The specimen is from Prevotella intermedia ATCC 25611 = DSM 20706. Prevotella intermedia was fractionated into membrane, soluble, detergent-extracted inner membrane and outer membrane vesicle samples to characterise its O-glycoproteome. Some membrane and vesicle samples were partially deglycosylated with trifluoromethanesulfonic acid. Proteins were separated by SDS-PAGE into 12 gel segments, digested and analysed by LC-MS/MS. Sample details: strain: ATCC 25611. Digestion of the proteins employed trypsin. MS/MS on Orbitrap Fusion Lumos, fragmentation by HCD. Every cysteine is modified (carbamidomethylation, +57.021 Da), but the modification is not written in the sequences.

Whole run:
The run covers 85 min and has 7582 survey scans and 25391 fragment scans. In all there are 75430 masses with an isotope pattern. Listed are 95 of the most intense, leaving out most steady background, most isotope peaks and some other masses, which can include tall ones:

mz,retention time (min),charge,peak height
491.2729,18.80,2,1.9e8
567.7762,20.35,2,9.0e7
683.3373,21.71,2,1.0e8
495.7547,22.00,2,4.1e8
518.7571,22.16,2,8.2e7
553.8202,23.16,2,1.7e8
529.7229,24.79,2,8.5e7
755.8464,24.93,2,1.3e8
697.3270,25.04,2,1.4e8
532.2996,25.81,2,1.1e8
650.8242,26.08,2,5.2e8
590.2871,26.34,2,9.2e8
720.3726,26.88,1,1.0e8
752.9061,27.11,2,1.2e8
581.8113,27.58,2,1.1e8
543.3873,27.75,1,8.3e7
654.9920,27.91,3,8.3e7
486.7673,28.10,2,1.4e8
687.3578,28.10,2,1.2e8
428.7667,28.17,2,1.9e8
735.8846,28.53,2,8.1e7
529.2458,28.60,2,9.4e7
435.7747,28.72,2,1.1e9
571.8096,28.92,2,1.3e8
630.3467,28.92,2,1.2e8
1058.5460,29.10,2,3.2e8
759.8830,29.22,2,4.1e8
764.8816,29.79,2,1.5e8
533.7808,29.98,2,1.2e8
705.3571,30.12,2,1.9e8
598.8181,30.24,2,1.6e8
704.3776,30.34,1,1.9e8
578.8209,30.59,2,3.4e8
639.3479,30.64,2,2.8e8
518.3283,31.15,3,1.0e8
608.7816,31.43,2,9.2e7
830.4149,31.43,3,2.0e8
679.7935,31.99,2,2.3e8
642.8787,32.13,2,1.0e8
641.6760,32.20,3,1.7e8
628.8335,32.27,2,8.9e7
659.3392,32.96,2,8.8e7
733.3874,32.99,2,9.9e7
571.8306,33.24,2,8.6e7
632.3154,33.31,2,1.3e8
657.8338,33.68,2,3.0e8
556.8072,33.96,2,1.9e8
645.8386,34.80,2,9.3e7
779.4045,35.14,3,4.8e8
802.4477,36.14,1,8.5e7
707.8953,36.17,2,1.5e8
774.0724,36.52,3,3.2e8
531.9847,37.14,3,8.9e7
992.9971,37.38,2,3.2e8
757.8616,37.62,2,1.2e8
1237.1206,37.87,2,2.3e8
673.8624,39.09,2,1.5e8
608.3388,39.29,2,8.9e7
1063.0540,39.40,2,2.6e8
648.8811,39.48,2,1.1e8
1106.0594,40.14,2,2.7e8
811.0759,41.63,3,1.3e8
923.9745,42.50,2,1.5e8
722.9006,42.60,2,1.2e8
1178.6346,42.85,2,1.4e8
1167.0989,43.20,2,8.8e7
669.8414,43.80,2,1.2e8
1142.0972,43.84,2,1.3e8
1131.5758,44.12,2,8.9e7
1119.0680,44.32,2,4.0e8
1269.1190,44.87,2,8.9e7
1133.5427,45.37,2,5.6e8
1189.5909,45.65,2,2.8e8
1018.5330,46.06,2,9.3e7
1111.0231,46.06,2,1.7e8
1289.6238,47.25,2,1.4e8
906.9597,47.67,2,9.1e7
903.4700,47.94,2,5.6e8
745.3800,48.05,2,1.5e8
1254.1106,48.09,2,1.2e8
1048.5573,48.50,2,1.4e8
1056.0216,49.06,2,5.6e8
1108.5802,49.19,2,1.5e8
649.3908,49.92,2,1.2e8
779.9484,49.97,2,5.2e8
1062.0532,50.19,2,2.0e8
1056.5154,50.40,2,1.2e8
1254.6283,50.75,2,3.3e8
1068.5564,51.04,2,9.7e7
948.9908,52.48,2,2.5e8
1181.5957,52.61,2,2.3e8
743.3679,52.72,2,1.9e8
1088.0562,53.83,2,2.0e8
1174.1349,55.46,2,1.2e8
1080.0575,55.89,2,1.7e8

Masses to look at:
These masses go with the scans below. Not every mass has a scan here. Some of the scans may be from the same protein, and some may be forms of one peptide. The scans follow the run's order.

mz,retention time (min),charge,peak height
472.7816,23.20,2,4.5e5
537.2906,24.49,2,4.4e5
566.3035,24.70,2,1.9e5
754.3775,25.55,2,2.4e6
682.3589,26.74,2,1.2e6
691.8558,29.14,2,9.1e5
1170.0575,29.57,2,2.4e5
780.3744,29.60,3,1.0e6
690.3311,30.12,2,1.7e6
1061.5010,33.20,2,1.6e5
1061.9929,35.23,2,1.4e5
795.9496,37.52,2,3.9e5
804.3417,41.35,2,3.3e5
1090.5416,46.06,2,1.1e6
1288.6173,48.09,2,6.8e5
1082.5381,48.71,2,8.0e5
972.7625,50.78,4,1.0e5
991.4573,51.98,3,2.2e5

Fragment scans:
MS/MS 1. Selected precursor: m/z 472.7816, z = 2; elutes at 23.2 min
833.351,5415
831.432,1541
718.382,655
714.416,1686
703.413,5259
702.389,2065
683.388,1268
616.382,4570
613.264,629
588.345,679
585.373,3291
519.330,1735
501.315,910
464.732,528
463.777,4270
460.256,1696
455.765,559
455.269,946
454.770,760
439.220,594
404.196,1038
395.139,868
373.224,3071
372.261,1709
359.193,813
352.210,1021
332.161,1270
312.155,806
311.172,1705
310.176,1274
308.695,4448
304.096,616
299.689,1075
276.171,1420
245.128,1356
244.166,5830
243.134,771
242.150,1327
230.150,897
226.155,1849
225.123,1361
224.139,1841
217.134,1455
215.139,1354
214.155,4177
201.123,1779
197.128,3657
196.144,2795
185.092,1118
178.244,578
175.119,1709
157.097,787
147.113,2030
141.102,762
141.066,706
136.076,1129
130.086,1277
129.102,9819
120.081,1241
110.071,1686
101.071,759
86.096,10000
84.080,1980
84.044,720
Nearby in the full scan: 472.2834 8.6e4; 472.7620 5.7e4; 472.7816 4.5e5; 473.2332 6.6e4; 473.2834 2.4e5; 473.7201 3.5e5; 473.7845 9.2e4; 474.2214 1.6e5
Ions assigned:
86.096 Imm-L/I
129.102 y1-H2O
244.166 y2
703.413 y6
616.382 y5
308.695 y5++
463.777 prec-H2O++
214.155 a2
373.224 int PFK
147.113 y1
84.080 Imm-K-NH3
226.155 y2-H2O
224.139 b2-H2O
201.123 int LS
519.330 y4
372.261 y3
311.172 b3-H2O
460.256 int SPFK
217.134 int PF-CO
276.171 int FK
225.123 b2-NH3
245.128 int PF
242.150 b2
130.086 y1-NH3
332.161 int SPF
683.388 b6-H2O
120.081 Imm-F
185.092 int SP
352.210 y6++
501.315 y4-H2O
312.155 b3-NH3
157.097 int SP-CO
101.071 a1
84.044 Imm-Q-NH3
Best match: QLSPFKPK
Estimated probability: 0.99
Other candidates: none found

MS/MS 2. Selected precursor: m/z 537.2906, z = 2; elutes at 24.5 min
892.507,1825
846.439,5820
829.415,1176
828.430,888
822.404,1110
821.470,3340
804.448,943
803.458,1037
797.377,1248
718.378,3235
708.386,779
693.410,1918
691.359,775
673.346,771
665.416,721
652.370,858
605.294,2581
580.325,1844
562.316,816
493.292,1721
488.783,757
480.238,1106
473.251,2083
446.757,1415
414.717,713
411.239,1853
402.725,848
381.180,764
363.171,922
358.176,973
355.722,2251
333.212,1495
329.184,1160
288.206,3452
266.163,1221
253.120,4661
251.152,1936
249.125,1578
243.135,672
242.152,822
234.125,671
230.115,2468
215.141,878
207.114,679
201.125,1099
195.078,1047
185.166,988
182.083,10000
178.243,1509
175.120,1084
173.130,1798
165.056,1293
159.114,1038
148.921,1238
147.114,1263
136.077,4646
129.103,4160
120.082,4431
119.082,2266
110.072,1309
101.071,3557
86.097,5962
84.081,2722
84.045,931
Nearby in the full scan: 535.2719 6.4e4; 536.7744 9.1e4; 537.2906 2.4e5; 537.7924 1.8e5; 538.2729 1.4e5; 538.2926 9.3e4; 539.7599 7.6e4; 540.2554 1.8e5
Ions assigned:
182.083 y1
86.097 Imm-L/I
253.120 y2
136.077 Imm-Y
101.071 Imm-Q
821.470 b7
84.081 Imm-K-NH3
473.251 y8++
693.410 b6
411.239 b7++
580.325 b5
892.507 b8
173.130 int IS-CO
493.292 b4
446.757 b8++
110.072 Imm-H
266.163 b2
329.184 int SIQ
201.125 int IS
803.458 b7-H2O
804.448 b7-NH3
84.045 Imm-Q-NH3
363.171 y3-H2O
402.725 b7-NH3++
242.152 int IQ
562.316 b5-H2O
381.180 y3
665.416 a6
Best match: KHNISIQAY
Estimated probability: 0.99
Other candidates: none found

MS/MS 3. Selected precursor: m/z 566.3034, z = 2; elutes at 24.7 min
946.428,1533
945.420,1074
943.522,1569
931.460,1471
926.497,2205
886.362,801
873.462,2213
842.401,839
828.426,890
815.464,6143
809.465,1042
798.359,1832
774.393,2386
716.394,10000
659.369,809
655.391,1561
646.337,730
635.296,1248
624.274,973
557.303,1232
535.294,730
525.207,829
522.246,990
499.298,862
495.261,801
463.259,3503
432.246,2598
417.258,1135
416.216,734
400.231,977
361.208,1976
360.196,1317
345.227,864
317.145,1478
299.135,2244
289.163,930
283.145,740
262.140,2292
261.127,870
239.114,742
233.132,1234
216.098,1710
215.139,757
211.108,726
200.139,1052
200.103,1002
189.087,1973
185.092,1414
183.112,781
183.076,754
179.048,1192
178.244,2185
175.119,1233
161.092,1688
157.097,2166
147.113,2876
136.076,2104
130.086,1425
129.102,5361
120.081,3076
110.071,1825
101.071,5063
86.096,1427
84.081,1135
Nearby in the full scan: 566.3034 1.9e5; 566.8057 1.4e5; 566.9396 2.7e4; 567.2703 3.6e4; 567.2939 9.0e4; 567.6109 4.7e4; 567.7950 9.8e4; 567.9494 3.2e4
Ions assigned:
716.394 y7
815.464 y8
129.102 y1-H2O
101.071 Imm-Q
463.259 y9-H2O++
147.113 y1
432.246 y4
262.140 y2
299.135 b3-H2O
926.497 y9-NH3
157.097 int VG
361.208 y3
189.087 b2
216.098 int SQ
161.092 a2
943.522 y9
317.145 b3
86.096 Imm-L/I
130.086 y1-NH3
557.303 prec-H2O++
84.081 Imm-K-NH3
659.369 y6
416.216 b4
Best match: TSQVGNIAVDK
Estimated probability: 0.99
Other candidates: none found

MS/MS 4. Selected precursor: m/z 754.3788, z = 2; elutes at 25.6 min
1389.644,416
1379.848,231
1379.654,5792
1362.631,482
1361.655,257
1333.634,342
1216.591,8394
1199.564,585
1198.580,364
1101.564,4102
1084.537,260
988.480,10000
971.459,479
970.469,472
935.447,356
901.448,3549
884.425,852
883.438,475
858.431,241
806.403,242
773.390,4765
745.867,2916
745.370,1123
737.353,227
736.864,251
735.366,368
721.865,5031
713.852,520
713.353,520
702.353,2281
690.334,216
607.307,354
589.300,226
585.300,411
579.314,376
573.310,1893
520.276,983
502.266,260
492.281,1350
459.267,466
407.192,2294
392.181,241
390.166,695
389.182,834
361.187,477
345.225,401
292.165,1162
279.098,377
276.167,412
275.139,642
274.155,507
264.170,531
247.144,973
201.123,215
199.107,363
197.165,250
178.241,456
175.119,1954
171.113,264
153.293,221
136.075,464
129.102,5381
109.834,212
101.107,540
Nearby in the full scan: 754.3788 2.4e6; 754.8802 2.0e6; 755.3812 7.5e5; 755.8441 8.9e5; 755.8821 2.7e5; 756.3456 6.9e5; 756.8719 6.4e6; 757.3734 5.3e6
Ions assigned:
988.480 y9
1216.591 y11
1379.654 y12
773.390 y7
1101.564 y10
901.448 y8
745.867 prec-NH3++
407.192 b3
702.353 y6
175.119 y1
573.310 y5
492.281 a4
292.165 b2
745.370 prec-H2O++
520.276 b4
884.425 y8-NH3
389.182 b3-H2O
390.166 b3-NH3
275.139 b2-NH3
1199.564 y11-NH3
101.107 a1
264.170 a2
274.155 b2-H2O
1362.631 y12-NH3
971.459 y9-NH3
883.438 y8-H2O
970.469 y9-H2O
459.267 y4
136.075 Imm-Y
345.225 y3
279.098 int YD
579.314 a5
735.366 b6
1198.580 y11-H2O
935.447 b8
607.307 b5
1333.634 b12
171.113 int AV
1084.537 y10-NH3
502.266 b4-H2O
1361.655 y12-H2O
806.403 b7
392.181 int YDL
589.300 b5-H2O
690.334 y12++
201.123 int LS
Best match: KYDLSQAENNAVR
Estimated probability: 0.99
Other candidates: none found

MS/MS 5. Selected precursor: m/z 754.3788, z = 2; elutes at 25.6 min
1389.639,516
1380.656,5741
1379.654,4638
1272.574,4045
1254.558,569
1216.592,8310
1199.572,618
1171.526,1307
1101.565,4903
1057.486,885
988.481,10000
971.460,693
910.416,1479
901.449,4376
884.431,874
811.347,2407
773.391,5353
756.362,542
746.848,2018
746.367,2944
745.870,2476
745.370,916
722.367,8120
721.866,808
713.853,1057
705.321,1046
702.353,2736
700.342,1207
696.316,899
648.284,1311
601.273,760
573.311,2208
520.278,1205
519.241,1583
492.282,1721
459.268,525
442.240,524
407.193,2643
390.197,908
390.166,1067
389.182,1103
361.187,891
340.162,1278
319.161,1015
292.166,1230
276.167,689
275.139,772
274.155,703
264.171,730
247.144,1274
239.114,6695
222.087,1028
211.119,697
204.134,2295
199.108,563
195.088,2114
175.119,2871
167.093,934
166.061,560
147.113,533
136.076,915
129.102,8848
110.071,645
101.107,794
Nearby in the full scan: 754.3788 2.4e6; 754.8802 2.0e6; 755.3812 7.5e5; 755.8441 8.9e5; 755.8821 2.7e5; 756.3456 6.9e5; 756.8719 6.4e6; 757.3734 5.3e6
The same precursor as scan 4 and at about the same time. Recurring here: that scan's y5, y6, y7, y8, y9, y10, y11 and y12.
Ions assigned:
988.481 y9
1216.592 y11
1380.656 y12 13C
773.391 y7
1101.565 y10
1379.654 y12
901.449 y8
746.367 prec-NH3++ 13C
175.119 y1
702.353 y6
407.193 b3
745.870 prec-NH3++
573.311 y5
492.282 a4
292.166 b2
520.278 b4
389.182 b3-H2O
390.166 b3-NH3
745.370 prec-H2O++
136.076 Imm-Y
884.431 y8-NH3
101.107 a1
275.139 b2-NH3
264.171 a2
274.155 b2-H2O
971.460 y9-NH3
1199.572 y11-NH3
756.362 y7-NH3
459.268 y4
442.240 y4-NH3
Best match: KYDLSQAENNAVR
Estimated probability: 0.99
Other candidates: none found

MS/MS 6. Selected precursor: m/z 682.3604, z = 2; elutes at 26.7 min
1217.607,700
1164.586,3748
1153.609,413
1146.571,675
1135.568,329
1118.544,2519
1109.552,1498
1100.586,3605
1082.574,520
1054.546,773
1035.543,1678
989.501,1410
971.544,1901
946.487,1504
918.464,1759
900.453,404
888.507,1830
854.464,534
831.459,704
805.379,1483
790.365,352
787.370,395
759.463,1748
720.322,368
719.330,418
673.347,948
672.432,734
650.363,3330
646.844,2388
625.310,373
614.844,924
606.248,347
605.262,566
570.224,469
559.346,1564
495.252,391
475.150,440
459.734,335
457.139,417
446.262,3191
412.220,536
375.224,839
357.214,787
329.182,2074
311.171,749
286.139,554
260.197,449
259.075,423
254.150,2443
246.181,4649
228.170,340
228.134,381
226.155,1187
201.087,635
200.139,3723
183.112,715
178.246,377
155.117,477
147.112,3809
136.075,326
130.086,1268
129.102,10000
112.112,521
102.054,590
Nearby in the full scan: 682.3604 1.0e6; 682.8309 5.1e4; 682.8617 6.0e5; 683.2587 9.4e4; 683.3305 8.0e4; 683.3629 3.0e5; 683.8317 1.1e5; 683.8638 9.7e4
Ions assigned:
129.102 y1-H2O
246.181 y2
147.112 y1
1164.586 y10
200.139 b2
1100.586 y10-CH4SO
650.363 prec-CH4SO++
446.262 y4
1118.544 b10
646.844 y11++
329.182 b3
971.544 y9-CH4SO
888.507 y8
918.464 b8
759.463 y7
1035.543 y9
559.346 y5
805.379 b7
989.501 b9
130.086 y1-NH3
614.844 y11-CH4SO++
375.224 y3
357.214 y3-H2O
1054.546 b10-CH4SO
311.171 b3-H2O
672.432 y6
183.112 b2-NH3
1217.607 b11
1146.571 y10-H2O
201.087 int AE
102.054 Imm-E
605.262 b5
412.220 b4-CH4SO
854.464 b8-CH4SO
1153.609 b11-CH4SO
900.453 b8-H2O
787.370 b7-H2O
495.252 b9++
228.170 y2-H2O
459.734 b8++
Best match: AKEM(ox)ESLIAEVK
Estimated probability: 0.99
Other candidates: none found

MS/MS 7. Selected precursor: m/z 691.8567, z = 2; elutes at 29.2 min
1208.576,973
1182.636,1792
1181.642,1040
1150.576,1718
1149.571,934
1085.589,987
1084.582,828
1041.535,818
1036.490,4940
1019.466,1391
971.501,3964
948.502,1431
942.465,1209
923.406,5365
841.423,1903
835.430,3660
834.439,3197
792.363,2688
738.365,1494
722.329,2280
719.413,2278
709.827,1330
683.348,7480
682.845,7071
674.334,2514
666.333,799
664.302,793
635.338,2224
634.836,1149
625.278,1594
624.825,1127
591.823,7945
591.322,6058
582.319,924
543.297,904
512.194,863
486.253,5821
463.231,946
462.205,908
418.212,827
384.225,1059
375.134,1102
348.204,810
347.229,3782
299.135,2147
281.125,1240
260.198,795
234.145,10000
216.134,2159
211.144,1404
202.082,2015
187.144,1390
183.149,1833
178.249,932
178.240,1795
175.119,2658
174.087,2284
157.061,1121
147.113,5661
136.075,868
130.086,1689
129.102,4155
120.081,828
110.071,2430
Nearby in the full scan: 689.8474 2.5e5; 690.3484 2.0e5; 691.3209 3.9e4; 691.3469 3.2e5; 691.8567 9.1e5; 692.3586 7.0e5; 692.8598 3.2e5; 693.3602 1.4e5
Ions assigned:
234.145 y2
591.823 y11++ 13C
683.348 prec-NH3++
591.322 y11++
486.253 y9++
147.113 y1
923.406 b9
1036.490 b10
129.102 y1-H2O
971.501 y9
347.229 y3
834.439 y8
792.363 b8
110.071 Imm-H
174.087 a2
719.413 y7
216.134 y2-H2O
299.135 b3
202.082 b2
183.149 int PL-CO
130.086 y1-NH3
211.144 int PL
1019.466 b10-NH3
281.125 b3-H2O
634.836 y12++
375.134 int DGAM
1181.642 y11
1085.589 y10 13C
463.231 int PLHD
1149.571 b11
582.319 y11-H2O++
462.205 b9++
1084.582 y10
348.204 int PLH
664.302 b6
Best match: NSPLHDGAMIISK
Estimated probability: 0.99
Other candidates: none found

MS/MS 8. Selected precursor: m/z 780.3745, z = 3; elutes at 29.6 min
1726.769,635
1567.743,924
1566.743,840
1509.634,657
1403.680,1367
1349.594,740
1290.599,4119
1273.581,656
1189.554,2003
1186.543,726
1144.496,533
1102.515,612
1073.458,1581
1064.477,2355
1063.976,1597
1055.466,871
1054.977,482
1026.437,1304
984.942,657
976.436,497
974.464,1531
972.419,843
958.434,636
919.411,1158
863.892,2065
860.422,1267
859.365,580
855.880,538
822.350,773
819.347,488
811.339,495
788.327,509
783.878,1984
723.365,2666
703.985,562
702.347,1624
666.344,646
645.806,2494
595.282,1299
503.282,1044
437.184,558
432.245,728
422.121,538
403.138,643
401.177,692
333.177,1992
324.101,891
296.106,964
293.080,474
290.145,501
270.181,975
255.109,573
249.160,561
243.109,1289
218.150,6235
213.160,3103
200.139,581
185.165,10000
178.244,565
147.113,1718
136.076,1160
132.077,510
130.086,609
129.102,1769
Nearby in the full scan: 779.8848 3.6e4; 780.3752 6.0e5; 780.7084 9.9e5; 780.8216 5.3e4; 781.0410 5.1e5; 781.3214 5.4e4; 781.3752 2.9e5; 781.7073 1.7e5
Ions assigned:
185.165 a2
218.150 y2
1290.599 y12
213.160 b2
723.365 y7
645.806 y12++
1064.477 y19++ 13C
863.892 y15++
1189.554 y11
333.177 y3
783.878 y14++
129.102 y1-H2O
147.113 y1
702.347 y13++
1063.976 y19++
974.464 y9
1403.680 y13
595.282 y11++
243.109 int NQ
860.422 y8
136.076 Imm-Y
503.282 y5
270.181 b3
296.106 int CY-CO
1567.743 y14 13C
324.101 int CY
1055.466 y19-NH3++
1566.743 y14
432.245 y4
401.177 int GTNQ
984.942 y17++
1273.581 y12-NH3
666.344 y6
403.138 int NQC
1726.769 y15
1102.515 y10
130.086 y1-NH3
200.139 y2-H2O
437.184 int CYI
976.436 y17-NH3++
1054.977 y19-H2O++
Best match: LVGTNQCYITSQNHGYAVDAK
Estimated probability: 0.99
Other candidates: none found

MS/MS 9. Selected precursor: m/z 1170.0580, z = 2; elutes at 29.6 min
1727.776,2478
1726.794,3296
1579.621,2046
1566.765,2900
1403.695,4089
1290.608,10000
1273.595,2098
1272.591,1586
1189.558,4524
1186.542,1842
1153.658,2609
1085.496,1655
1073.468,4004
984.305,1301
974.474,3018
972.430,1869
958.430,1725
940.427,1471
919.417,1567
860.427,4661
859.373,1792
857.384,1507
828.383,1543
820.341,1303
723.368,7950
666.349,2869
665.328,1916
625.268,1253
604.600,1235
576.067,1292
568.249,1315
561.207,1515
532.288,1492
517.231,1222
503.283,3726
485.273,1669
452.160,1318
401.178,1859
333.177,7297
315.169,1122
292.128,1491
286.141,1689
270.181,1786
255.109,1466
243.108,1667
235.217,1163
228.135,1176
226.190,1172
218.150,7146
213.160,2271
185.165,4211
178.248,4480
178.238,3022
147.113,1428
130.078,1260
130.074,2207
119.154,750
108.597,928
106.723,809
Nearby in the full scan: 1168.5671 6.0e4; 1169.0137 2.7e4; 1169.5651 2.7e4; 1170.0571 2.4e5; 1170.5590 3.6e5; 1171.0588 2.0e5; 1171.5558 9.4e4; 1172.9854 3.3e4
Same neutral mass as scan 8, in a different charge state and at about the same time. The peaks in common include that scan's y7, y8, y9, y11, y12, y13, y14 and y15.
Ions assigned:
1290.608 y12
723.368 y7
333.177 y3
218.150 y2
860.427 y8
1189.558 y11
185.165 a2
1403.695 y13
503.283 y5
1726.794 y15
974.474 y9
1566.765 y14
666.349 y6
213.160 b2
1273.595 y12-NH3
401.178 int GTNQ
270.181 b3
286.141 int AVD
485.273 b5
243.108 int NQ
1085.496 y10-NH3
1272.591 y12-H2O
919.417 y16-NH3++
828.383 b15-H2O++
292.128 int GYA
147.113 y1
452.160 int QCY
315.169 y3-H2O
Best match: LVGTNQCYITSQNHGYAVDAK
Estimated probability: 0.99
Other candidates: none found

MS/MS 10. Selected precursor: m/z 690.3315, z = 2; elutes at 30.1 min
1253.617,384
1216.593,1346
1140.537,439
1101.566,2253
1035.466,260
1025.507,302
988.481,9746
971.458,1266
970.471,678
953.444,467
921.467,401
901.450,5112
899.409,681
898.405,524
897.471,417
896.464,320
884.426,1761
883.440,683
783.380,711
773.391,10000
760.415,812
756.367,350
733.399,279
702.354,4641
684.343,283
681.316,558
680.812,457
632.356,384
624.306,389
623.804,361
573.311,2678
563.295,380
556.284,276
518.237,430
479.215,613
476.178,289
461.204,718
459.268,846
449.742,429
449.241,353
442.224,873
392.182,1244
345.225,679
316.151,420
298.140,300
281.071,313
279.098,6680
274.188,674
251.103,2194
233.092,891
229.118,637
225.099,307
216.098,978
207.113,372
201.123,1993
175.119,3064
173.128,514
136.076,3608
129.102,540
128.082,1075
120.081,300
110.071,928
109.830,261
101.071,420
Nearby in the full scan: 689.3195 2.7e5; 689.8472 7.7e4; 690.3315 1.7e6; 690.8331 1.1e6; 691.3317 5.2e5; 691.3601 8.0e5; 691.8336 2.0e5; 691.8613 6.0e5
Compared with scan 4, this peptide measures about 128.09 Da lighter. Shared peaks include that scan's y4, y5, y6, y7, y8, y9, y10 and y11. Moved by the same mass: that scan's b3 to 279.098 (b2 here), b4 to 392.182 (b3 here), b5 to 479.215 (b4 here).
Ions assigned:
773.391 y7
988.481 y9
279.098 b2
901.450 y8
702.354 y6
136.076 Imm-Y
175.119 y1
573.311 y5
1101.566 y10
251.103 a2
201.123 int LS
884.426 y8-NH3
1216.593 y11
971.458 y9-NH3
392.182 b3
216.098 int SQ
442.224 y8-H2O++
459.268 y4
461.204 b4-H2O
883.440 y8-H2O
345.225 y3
970.471 y9-H2O
274.188 y2
229.118 int DL
479.215 b4
173.128 int LS-CO
101.071 Imm-Q
316.151 int DLS
756.367 y7-NH3
298.140 int DLS-H2O
684.343 y6-H2O
556.284 y5-NH3
Best match: YDLSQAENNAVR
Estimated probability: 0.99
Other candidates: none found

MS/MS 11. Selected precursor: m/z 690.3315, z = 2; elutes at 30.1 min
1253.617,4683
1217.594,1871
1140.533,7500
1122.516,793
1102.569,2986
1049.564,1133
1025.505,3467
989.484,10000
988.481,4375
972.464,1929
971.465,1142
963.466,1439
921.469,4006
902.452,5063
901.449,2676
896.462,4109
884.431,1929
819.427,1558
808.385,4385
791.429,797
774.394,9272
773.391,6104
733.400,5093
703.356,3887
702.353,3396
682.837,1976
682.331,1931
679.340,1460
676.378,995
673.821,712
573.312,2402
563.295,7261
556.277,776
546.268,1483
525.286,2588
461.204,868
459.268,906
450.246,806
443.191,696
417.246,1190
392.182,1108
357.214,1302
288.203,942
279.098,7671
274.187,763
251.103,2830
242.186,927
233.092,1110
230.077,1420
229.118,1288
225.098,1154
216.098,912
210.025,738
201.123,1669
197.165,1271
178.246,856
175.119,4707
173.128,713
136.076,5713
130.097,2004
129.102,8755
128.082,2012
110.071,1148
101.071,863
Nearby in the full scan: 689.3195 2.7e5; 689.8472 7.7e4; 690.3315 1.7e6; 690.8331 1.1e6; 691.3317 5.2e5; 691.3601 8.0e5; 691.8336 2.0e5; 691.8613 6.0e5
Same precursor as scan 10 and at about the same time. The peaks in common include that scan's y1, y2, y4, y5, y6, y7, y8 and y9.
Ions assigned:
279.098 b2
773.391 y7
136.076 Imm-Y
175.119 y1
988.481 y9
702.353 y6
251.103 a2
901.449 y8
573.312 y5
884.431 y8-NH3
392.182 b3
459.268 y4
461.204 b4-H2O
101.071 Imm-Q
274.187 y2
443.191 int QAEN
Best match: YDLSQAENNAVR
Estimated probability: 0.99
Other candidates: none found

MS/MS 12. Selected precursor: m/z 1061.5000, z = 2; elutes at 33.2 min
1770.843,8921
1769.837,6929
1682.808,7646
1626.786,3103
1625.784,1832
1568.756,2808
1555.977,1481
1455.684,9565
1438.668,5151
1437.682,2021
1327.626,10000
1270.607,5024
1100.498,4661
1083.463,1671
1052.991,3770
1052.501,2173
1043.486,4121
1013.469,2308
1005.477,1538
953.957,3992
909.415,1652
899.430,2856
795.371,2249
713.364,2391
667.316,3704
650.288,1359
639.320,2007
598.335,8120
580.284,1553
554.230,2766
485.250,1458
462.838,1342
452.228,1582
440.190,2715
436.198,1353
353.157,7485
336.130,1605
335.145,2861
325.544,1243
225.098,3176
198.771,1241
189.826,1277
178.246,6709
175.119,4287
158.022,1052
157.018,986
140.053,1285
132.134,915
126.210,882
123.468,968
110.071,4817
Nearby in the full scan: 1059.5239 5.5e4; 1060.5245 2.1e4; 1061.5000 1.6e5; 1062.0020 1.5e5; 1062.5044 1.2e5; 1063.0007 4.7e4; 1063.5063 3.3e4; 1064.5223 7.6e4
Ions assigned:
1327.626 y12
1455.684 y13
1770.843 y17 13C
598.335 y4
1682.808 y16
353.157 b3
1769.837 y17
1438.668 y13-NH3
1270.607 y11
110.071 Imm-H
1100.498 y9
175.119 y1
953.957 y18++
1052.991 prec-NH3++
667.316 b7
225.098 int HS
1626.786 y15 13C
335.145 b3-H2O
899.430 y7
1568.756 y14
554.230 b6
440.190 b4
713.364 y5
1013.469 y8
795.371 b8
1052.501 prec-H2O++
1437.682 y13-H2O
639.320 a7
1625.784 y15
1083.463 y9-NH3
909.415 b10
336.130 b3-NH3
1005.477 b11-NH3
485.250 y3
650.288 b7-NH3
Best match: TNHSGGIQGGISNGEDIYFR
Estimated probability: 0.99
Other candidates: none found

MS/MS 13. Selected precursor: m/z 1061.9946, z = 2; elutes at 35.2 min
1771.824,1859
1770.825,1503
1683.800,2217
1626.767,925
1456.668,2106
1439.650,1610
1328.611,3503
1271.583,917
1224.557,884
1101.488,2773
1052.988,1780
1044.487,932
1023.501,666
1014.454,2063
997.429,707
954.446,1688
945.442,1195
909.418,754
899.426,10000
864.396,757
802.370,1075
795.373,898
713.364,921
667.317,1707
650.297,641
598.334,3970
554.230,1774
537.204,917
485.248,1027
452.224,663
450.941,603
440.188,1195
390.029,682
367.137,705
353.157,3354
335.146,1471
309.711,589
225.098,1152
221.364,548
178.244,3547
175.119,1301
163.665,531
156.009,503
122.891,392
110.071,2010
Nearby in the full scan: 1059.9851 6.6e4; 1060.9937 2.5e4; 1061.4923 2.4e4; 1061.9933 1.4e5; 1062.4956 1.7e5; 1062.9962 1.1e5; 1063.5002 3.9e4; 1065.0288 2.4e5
Relative to scan 12, this peptide measures about 0.99 Da heavier. Shared peaks include that scan's b7, b8, b10, y1, y3, y4, y5 and y7. Moved by the same mass: scan 12's y8 to 1014.454, y9 to 1101.488, y11 to 1271.583, y12 to 1328.611, y13 to 1456.668.
Ions assigned:
899.426 y7
598.334 y4
1328.611 y12
353.157 b3
1101.488 y9
1683.800 y16
1456.668 y13
1014.454 y8
110.071 Imm-H
1771.824 y17 13C
1052.988 prec-H2O++
554.230 b6
667.317 b7
954.446 y18++
1439.650 y13-NH3
1770.825 y17
335.146 b3-H2O
175.119 y1
440.188 b4
945.442 y18-H2O++
225.098 int HS
485.248 y3
1626.767 y15
713.364 y5
1271.583 y11
537.204 b6-NH3
795.373 b8
1224.557 b13
909.418 b10
997.429 y8-NH3
Best match: TNHSGGIQGGISN(deam)GEDIYFR
Estimated probability: 0.99
Other candidates: none found

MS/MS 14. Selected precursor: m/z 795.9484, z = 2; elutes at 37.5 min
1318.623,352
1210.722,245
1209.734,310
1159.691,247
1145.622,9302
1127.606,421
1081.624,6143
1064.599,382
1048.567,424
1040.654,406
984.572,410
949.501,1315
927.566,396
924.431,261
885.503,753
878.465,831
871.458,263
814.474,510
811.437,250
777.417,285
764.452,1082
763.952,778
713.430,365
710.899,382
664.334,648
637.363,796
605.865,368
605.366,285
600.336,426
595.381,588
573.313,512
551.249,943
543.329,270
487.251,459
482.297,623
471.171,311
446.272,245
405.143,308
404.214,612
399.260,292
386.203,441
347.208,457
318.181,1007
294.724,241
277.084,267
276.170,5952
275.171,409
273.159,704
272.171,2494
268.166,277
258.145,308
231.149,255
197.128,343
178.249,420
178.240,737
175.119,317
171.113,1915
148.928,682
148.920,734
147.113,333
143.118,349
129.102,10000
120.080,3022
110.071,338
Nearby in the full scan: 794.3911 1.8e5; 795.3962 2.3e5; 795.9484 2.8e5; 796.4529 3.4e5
Ions assigned:
129.102 y1-H2O
1145.622 y10
1081.624 y10-CH4SO
276.170 int FK
120.080 Imm-F
171.113 b2
949.501 y8
764.452 prec-CH4SO++ 13C
318.181 b3
551.249 y4
878.465 y7
637.363 y11++
763.952 prec-CH4SO++
885.503 y8-CH4SO
664.334 y5
482.297 int PVATL
404.214 y3
595.381 int PVATLL
573.313 y10++
487.251 y4-CH4SO
347.208 int AFK
386.203 y3-H2O
600.336 y5-CH4SO
1048.567 y9
1127.606 y10-H2O
984.572 y9-CH4SO
275.171 y2
1040.654 b10
927.566 b9
710.899 y12++
605.865 y11-CH4SO++ 13C
713.430 b7
143.118 a2
197.128 int PV
147.113 y1
258.145 y2-NH3
405.143 int M(ox)EQ
399.260 int ATLL
605.366 y11-CH4SO++
777.417 y6
268.166 int PVA
543.329 b5
277.084 int M(ox)E
446.272 b4
Best match: VAFKPVATLLM(ox)EQK
Estimated probability: 0.99
Other candidates: none found

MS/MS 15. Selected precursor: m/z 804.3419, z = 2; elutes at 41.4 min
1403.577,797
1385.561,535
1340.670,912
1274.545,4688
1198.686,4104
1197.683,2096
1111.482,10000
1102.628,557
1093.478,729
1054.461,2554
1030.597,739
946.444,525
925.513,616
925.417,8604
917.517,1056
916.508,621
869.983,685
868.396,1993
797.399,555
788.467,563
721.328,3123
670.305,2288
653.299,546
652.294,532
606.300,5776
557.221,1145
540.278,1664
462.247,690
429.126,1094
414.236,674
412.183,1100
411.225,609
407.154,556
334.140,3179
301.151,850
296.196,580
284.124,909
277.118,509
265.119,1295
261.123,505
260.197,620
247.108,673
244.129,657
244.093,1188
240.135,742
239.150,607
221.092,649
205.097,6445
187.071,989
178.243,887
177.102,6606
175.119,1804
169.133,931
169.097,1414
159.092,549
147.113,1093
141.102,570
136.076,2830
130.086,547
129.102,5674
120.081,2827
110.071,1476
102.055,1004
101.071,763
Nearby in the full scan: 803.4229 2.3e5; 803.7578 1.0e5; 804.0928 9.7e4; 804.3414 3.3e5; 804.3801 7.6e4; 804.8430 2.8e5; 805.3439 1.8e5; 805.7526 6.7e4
Ions assigned:
1111.482 y10
925.417 y8
177.102 a2
205.097 b2
606.300 y5
1274.545 y11
334.140 b3
721.328 y6
136.076 Imm-Y
120.081 Imm-F
1054.461 y9
868.396 y7
175.119 y1
244.093 int GEG
102.055 Imm-E
187.071 int GE
1403.577 y12
1093.478 y10-H2O
462.247 y3
221.092 int YG
407.154 int YGEG
159.092 Imm-W
277.118 int FE
Best match: GFEYGEGFDGSTWR
Estimated probability: 0.99
Other candidates: none found

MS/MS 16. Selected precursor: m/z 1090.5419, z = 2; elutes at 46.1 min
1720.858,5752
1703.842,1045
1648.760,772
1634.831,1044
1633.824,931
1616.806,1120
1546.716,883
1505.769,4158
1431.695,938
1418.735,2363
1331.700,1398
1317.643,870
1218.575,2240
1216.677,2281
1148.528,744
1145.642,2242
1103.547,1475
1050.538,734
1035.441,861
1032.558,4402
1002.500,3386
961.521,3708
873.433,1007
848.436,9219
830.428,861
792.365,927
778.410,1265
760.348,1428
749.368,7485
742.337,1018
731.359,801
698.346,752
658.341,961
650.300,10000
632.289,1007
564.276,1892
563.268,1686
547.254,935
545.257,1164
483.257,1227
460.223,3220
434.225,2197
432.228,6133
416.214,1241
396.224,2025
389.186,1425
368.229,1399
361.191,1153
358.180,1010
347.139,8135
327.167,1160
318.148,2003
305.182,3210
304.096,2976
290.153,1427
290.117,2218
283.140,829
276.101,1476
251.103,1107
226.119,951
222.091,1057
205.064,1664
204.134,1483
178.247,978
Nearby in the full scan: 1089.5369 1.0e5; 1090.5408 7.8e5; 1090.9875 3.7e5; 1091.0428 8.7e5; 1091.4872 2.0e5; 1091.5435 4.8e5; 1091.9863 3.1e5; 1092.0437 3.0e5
Ions assigned:
650.300 y6
848.436 y8
347.139 b4
749.368 y7
432.228 a5
1720.858 y17
1032.558 y10
1505.769 y15
961.521 y9
460.223 b5
305.182 y3
1418.735 y14
1216.677 y12
1145.642 y11
290.117 b3
434.225 y4
396.224 b5-CH4SO
318.148 int M(ox)GI
563.268 y5
205.064 int M(ox)G
204.134 y2
276.101 int AM(ox)G
389.186 int AM(ox)GI
1331.700 y13
416.214 y4-H2O
483.257 b6-CH4SO
545.257 y5-H2O
1616.806 y16-NH3
1703.842 y17-NH3
1634.831 y16 13C
632.289 y6-H2O
226.119 b3-CH4SO
547.254 b6
1633.824 y16
1035.441 b11
830.428 y8-H2O
283.140 b4-CH4SO
731.359 y7-H2O
698.346 b8-CH4SO
1148.528 b12
Best match: AAM(ox)GISQSSDALAIVVSEETGK
Estimated probability: 0.99
Other candidates: none found

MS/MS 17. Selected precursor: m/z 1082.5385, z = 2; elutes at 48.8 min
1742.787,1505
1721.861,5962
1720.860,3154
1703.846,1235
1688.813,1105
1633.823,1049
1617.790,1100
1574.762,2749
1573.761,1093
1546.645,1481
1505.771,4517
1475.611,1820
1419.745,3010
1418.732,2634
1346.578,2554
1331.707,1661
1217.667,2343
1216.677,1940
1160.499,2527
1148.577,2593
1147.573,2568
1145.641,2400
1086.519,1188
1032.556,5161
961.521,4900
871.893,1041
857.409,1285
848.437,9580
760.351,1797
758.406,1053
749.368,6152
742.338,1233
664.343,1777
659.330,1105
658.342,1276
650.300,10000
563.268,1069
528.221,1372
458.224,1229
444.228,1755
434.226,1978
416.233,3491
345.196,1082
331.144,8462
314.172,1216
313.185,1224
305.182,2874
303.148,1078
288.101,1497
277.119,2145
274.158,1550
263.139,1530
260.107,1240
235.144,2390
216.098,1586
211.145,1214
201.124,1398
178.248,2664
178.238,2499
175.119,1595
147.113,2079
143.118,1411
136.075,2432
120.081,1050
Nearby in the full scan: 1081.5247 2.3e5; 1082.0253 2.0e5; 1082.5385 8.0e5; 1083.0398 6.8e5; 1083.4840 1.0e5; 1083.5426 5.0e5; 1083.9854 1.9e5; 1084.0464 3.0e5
Compared with scan 16, this peptide measures about 16.01 Da lighter. The peaks in common include that scan's y10, y11, y12, y13, y14, y15, y16 and y17.
Ions assigned:
650.300 y6
848.437 y8
331.144 b4
749.368 y7
1721.861 y17 13C
1032.556 y10
961.521 y9
1505.771 y15
416.233 a5
1720.860 y17
1419.745 y14 13C
305.182 y3
1418.732 y14
1145.641 y11
147.113 y1
434.226 y4
1216.677 y12
444.228 b5
1331.707 y13
216.098 int SQ
201.124 int IS
260.107 int AMG
1703.846 y17-NH3
303.148 a4
563.268 y5
1633.823 y16
Best match: AAMGISQSSDALAIVVSEETGK
Estimated probability: 0.99
Other candidates: none found

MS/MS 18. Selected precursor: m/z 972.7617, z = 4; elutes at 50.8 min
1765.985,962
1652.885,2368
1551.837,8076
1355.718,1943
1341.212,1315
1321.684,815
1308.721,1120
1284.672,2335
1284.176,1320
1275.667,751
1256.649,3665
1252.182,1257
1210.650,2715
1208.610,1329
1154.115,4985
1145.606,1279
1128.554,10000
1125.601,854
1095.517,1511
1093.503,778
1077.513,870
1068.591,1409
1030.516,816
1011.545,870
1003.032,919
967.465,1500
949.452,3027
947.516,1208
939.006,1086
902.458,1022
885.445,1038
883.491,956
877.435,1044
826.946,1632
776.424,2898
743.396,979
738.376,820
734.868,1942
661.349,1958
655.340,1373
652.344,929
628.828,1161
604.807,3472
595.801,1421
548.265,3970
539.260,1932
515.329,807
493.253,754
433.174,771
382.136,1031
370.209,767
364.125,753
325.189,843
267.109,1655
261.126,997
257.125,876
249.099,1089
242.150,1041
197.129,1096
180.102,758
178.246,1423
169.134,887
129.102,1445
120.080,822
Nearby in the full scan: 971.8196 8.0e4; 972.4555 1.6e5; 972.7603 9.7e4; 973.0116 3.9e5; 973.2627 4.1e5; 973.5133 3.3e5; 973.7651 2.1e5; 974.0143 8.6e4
Ions assigned:
1128.554 y9
1551.837 y13
1154.115 y20++
548.265 b10++
1256.649 y10
604.807 b11++
949.452 b9-H2O
776.424 y13++
1210.650 y21++
1652.885 y14
1284.672 y22++ 13C
661.349 b12++
1355.718 y11
734.868 b13++
539.260 b10-H2O++
267.109 b2
826.946 y14++
1095.517 b10
967.465 b9
595.801 b11-H2O++
1208.610 b11
1284.176 y22++
1145.606 y20-NH3++
1252.182 y22-CH4SO++
947.516 y16++
628.828 y10++
197.129 int PV
249.099 b2-H2O
939.006 y16-NH3++
877.435 b16++
242.150 int QL
382.136 b3
902.458 y7
261.126 int LM(ox)
1765.985 y15
883.491 y15++
652.344 b12-H2O++
1003.032 y17-NH3++
169.134 int PV-CO
257.125 int QQ
1011.545 y17++
1077.513 b10-H2O
1125.601 y19++
120.080 Imm-F
1321.684 b12
515.329 y4
433.174 int M(ox)IGD
370.209 int LQQ
364.125 b3-H2O
1275.667 y22-NH3++
Best match: EHDKPFGGVQLLM(ox)IGDLQQLTPVVKPEEEELLNR
Estimated probability: 0.99
Other candidates: none found

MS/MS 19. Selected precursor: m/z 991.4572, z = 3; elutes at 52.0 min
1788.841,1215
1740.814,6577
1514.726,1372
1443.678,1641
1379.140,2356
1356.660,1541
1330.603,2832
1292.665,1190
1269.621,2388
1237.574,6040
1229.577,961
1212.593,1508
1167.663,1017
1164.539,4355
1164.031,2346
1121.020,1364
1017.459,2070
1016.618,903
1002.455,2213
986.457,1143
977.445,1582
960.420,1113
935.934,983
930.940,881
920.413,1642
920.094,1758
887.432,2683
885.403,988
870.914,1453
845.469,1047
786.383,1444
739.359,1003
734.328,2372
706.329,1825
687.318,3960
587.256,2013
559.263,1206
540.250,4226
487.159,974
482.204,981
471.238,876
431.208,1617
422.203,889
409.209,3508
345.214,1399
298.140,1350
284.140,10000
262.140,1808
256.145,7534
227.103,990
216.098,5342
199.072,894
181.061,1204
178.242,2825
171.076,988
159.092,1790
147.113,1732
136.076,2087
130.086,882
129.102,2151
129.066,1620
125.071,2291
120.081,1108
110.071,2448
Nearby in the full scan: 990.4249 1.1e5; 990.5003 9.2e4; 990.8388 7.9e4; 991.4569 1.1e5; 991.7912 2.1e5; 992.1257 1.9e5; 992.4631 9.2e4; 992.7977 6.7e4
Ions assigned:
284.140 int PW
256.145 int PW-CO
1740.814 y16
1237.574 y22++
216.098 b2
1164.539 y21++ 13C
540.250 y4
687.318 y5
409.209 y3
1330.603 y23++
887.432 y7
110.071 Imm-H
1269.621 y11
1379.140 y24++
1164.031 y21++
1002.455 y8
129.102 y1-H2O
262.140 y2
159.092 Imm-W
147.113 y1
920.413 b17-H2O++
1443.678 y13
431.208 int PWF
977.445 b18-NH3++
1356.660 y12
1212.593 y10
870.914 y16++
786.383 y6
1514.726 y14
298.140 int PEA
120.081 Imm-F
227.103 int PE
482.204 b4-NH3
199.072 b2-NH3
130.086 y1-NH3
930.940 y17-NH3++
Best match: TNPWFSSQFHPEASSGPIDTVFMFDK
Estimated probability: 0.99
Other candidates: none found

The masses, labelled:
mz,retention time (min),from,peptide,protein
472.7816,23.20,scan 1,QLSPFKPK,menG
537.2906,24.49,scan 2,KHNISIQAY,aroC
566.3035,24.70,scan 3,TSQVGNIAVDK,aroC
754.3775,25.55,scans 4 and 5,KYDLSQAENNAVR,aroC
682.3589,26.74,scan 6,AKEM(ox)ESLIAEVK,aroC
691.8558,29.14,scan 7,NSPLHDGAMIISK,dacA
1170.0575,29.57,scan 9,LVGTNQCYITSQNHGYAVDAK,carA
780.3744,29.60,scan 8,LVGTNQCYITSQNHGYAVDAK,carA
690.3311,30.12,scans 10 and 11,YDLSQAENNAVR,aroC
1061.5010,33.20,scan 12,TNHSGGIQGGISNGEDIYFR,aroC
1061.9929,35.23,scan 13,TNHSGGIQGGISN(deam)GEDIYFR,aroC
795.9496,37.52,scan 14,VAFKPVATLLM(ox)EQK,aroC
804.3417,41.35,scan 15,GFEYGEGFDGSTWR,aroC
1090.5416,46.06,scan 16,AAM(ox)GISQSSDALAIVVSEETGK,dacA
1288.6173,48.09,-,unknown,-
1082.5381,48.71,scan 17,AAMGISQSSDALAIVVSEETGK,dacA
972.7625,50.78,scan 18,EHDKPFGGVQLLM(ox)IGDLQQLTPVVKPEEEELLNR,"DNA repair and recombination protein, putative helicase (A0AAD1BGE5)"
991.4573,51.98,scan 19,TNPWFSSQFHPEASSGPIDTVFMFDK,carA

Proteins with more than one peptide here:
- Scans 2, 3, 4, 5, 6, 10, 11, 12, 13, 14 and 15: 8 peptides of Chorismate synthase (aroC, A0A3R8IUH5). These scans cover residues 146-165, 169-181, 188-199, 244-257 and 280-313 of its 362 residues.
- Scans 7, 16 and 17: 2 peptides of Diadenylate cyclase (dacA, A0A1P8JIW7). These scans cover residues 168-180 and 208-229 of its 258 residues.
- Scans 8, 9 and 19: 2 peptides of Carbamoyl phosphate synthase small chain (carA, A0A2D3LLD8). These scans cover residues 282-302 and 327-352 of its 358 residues.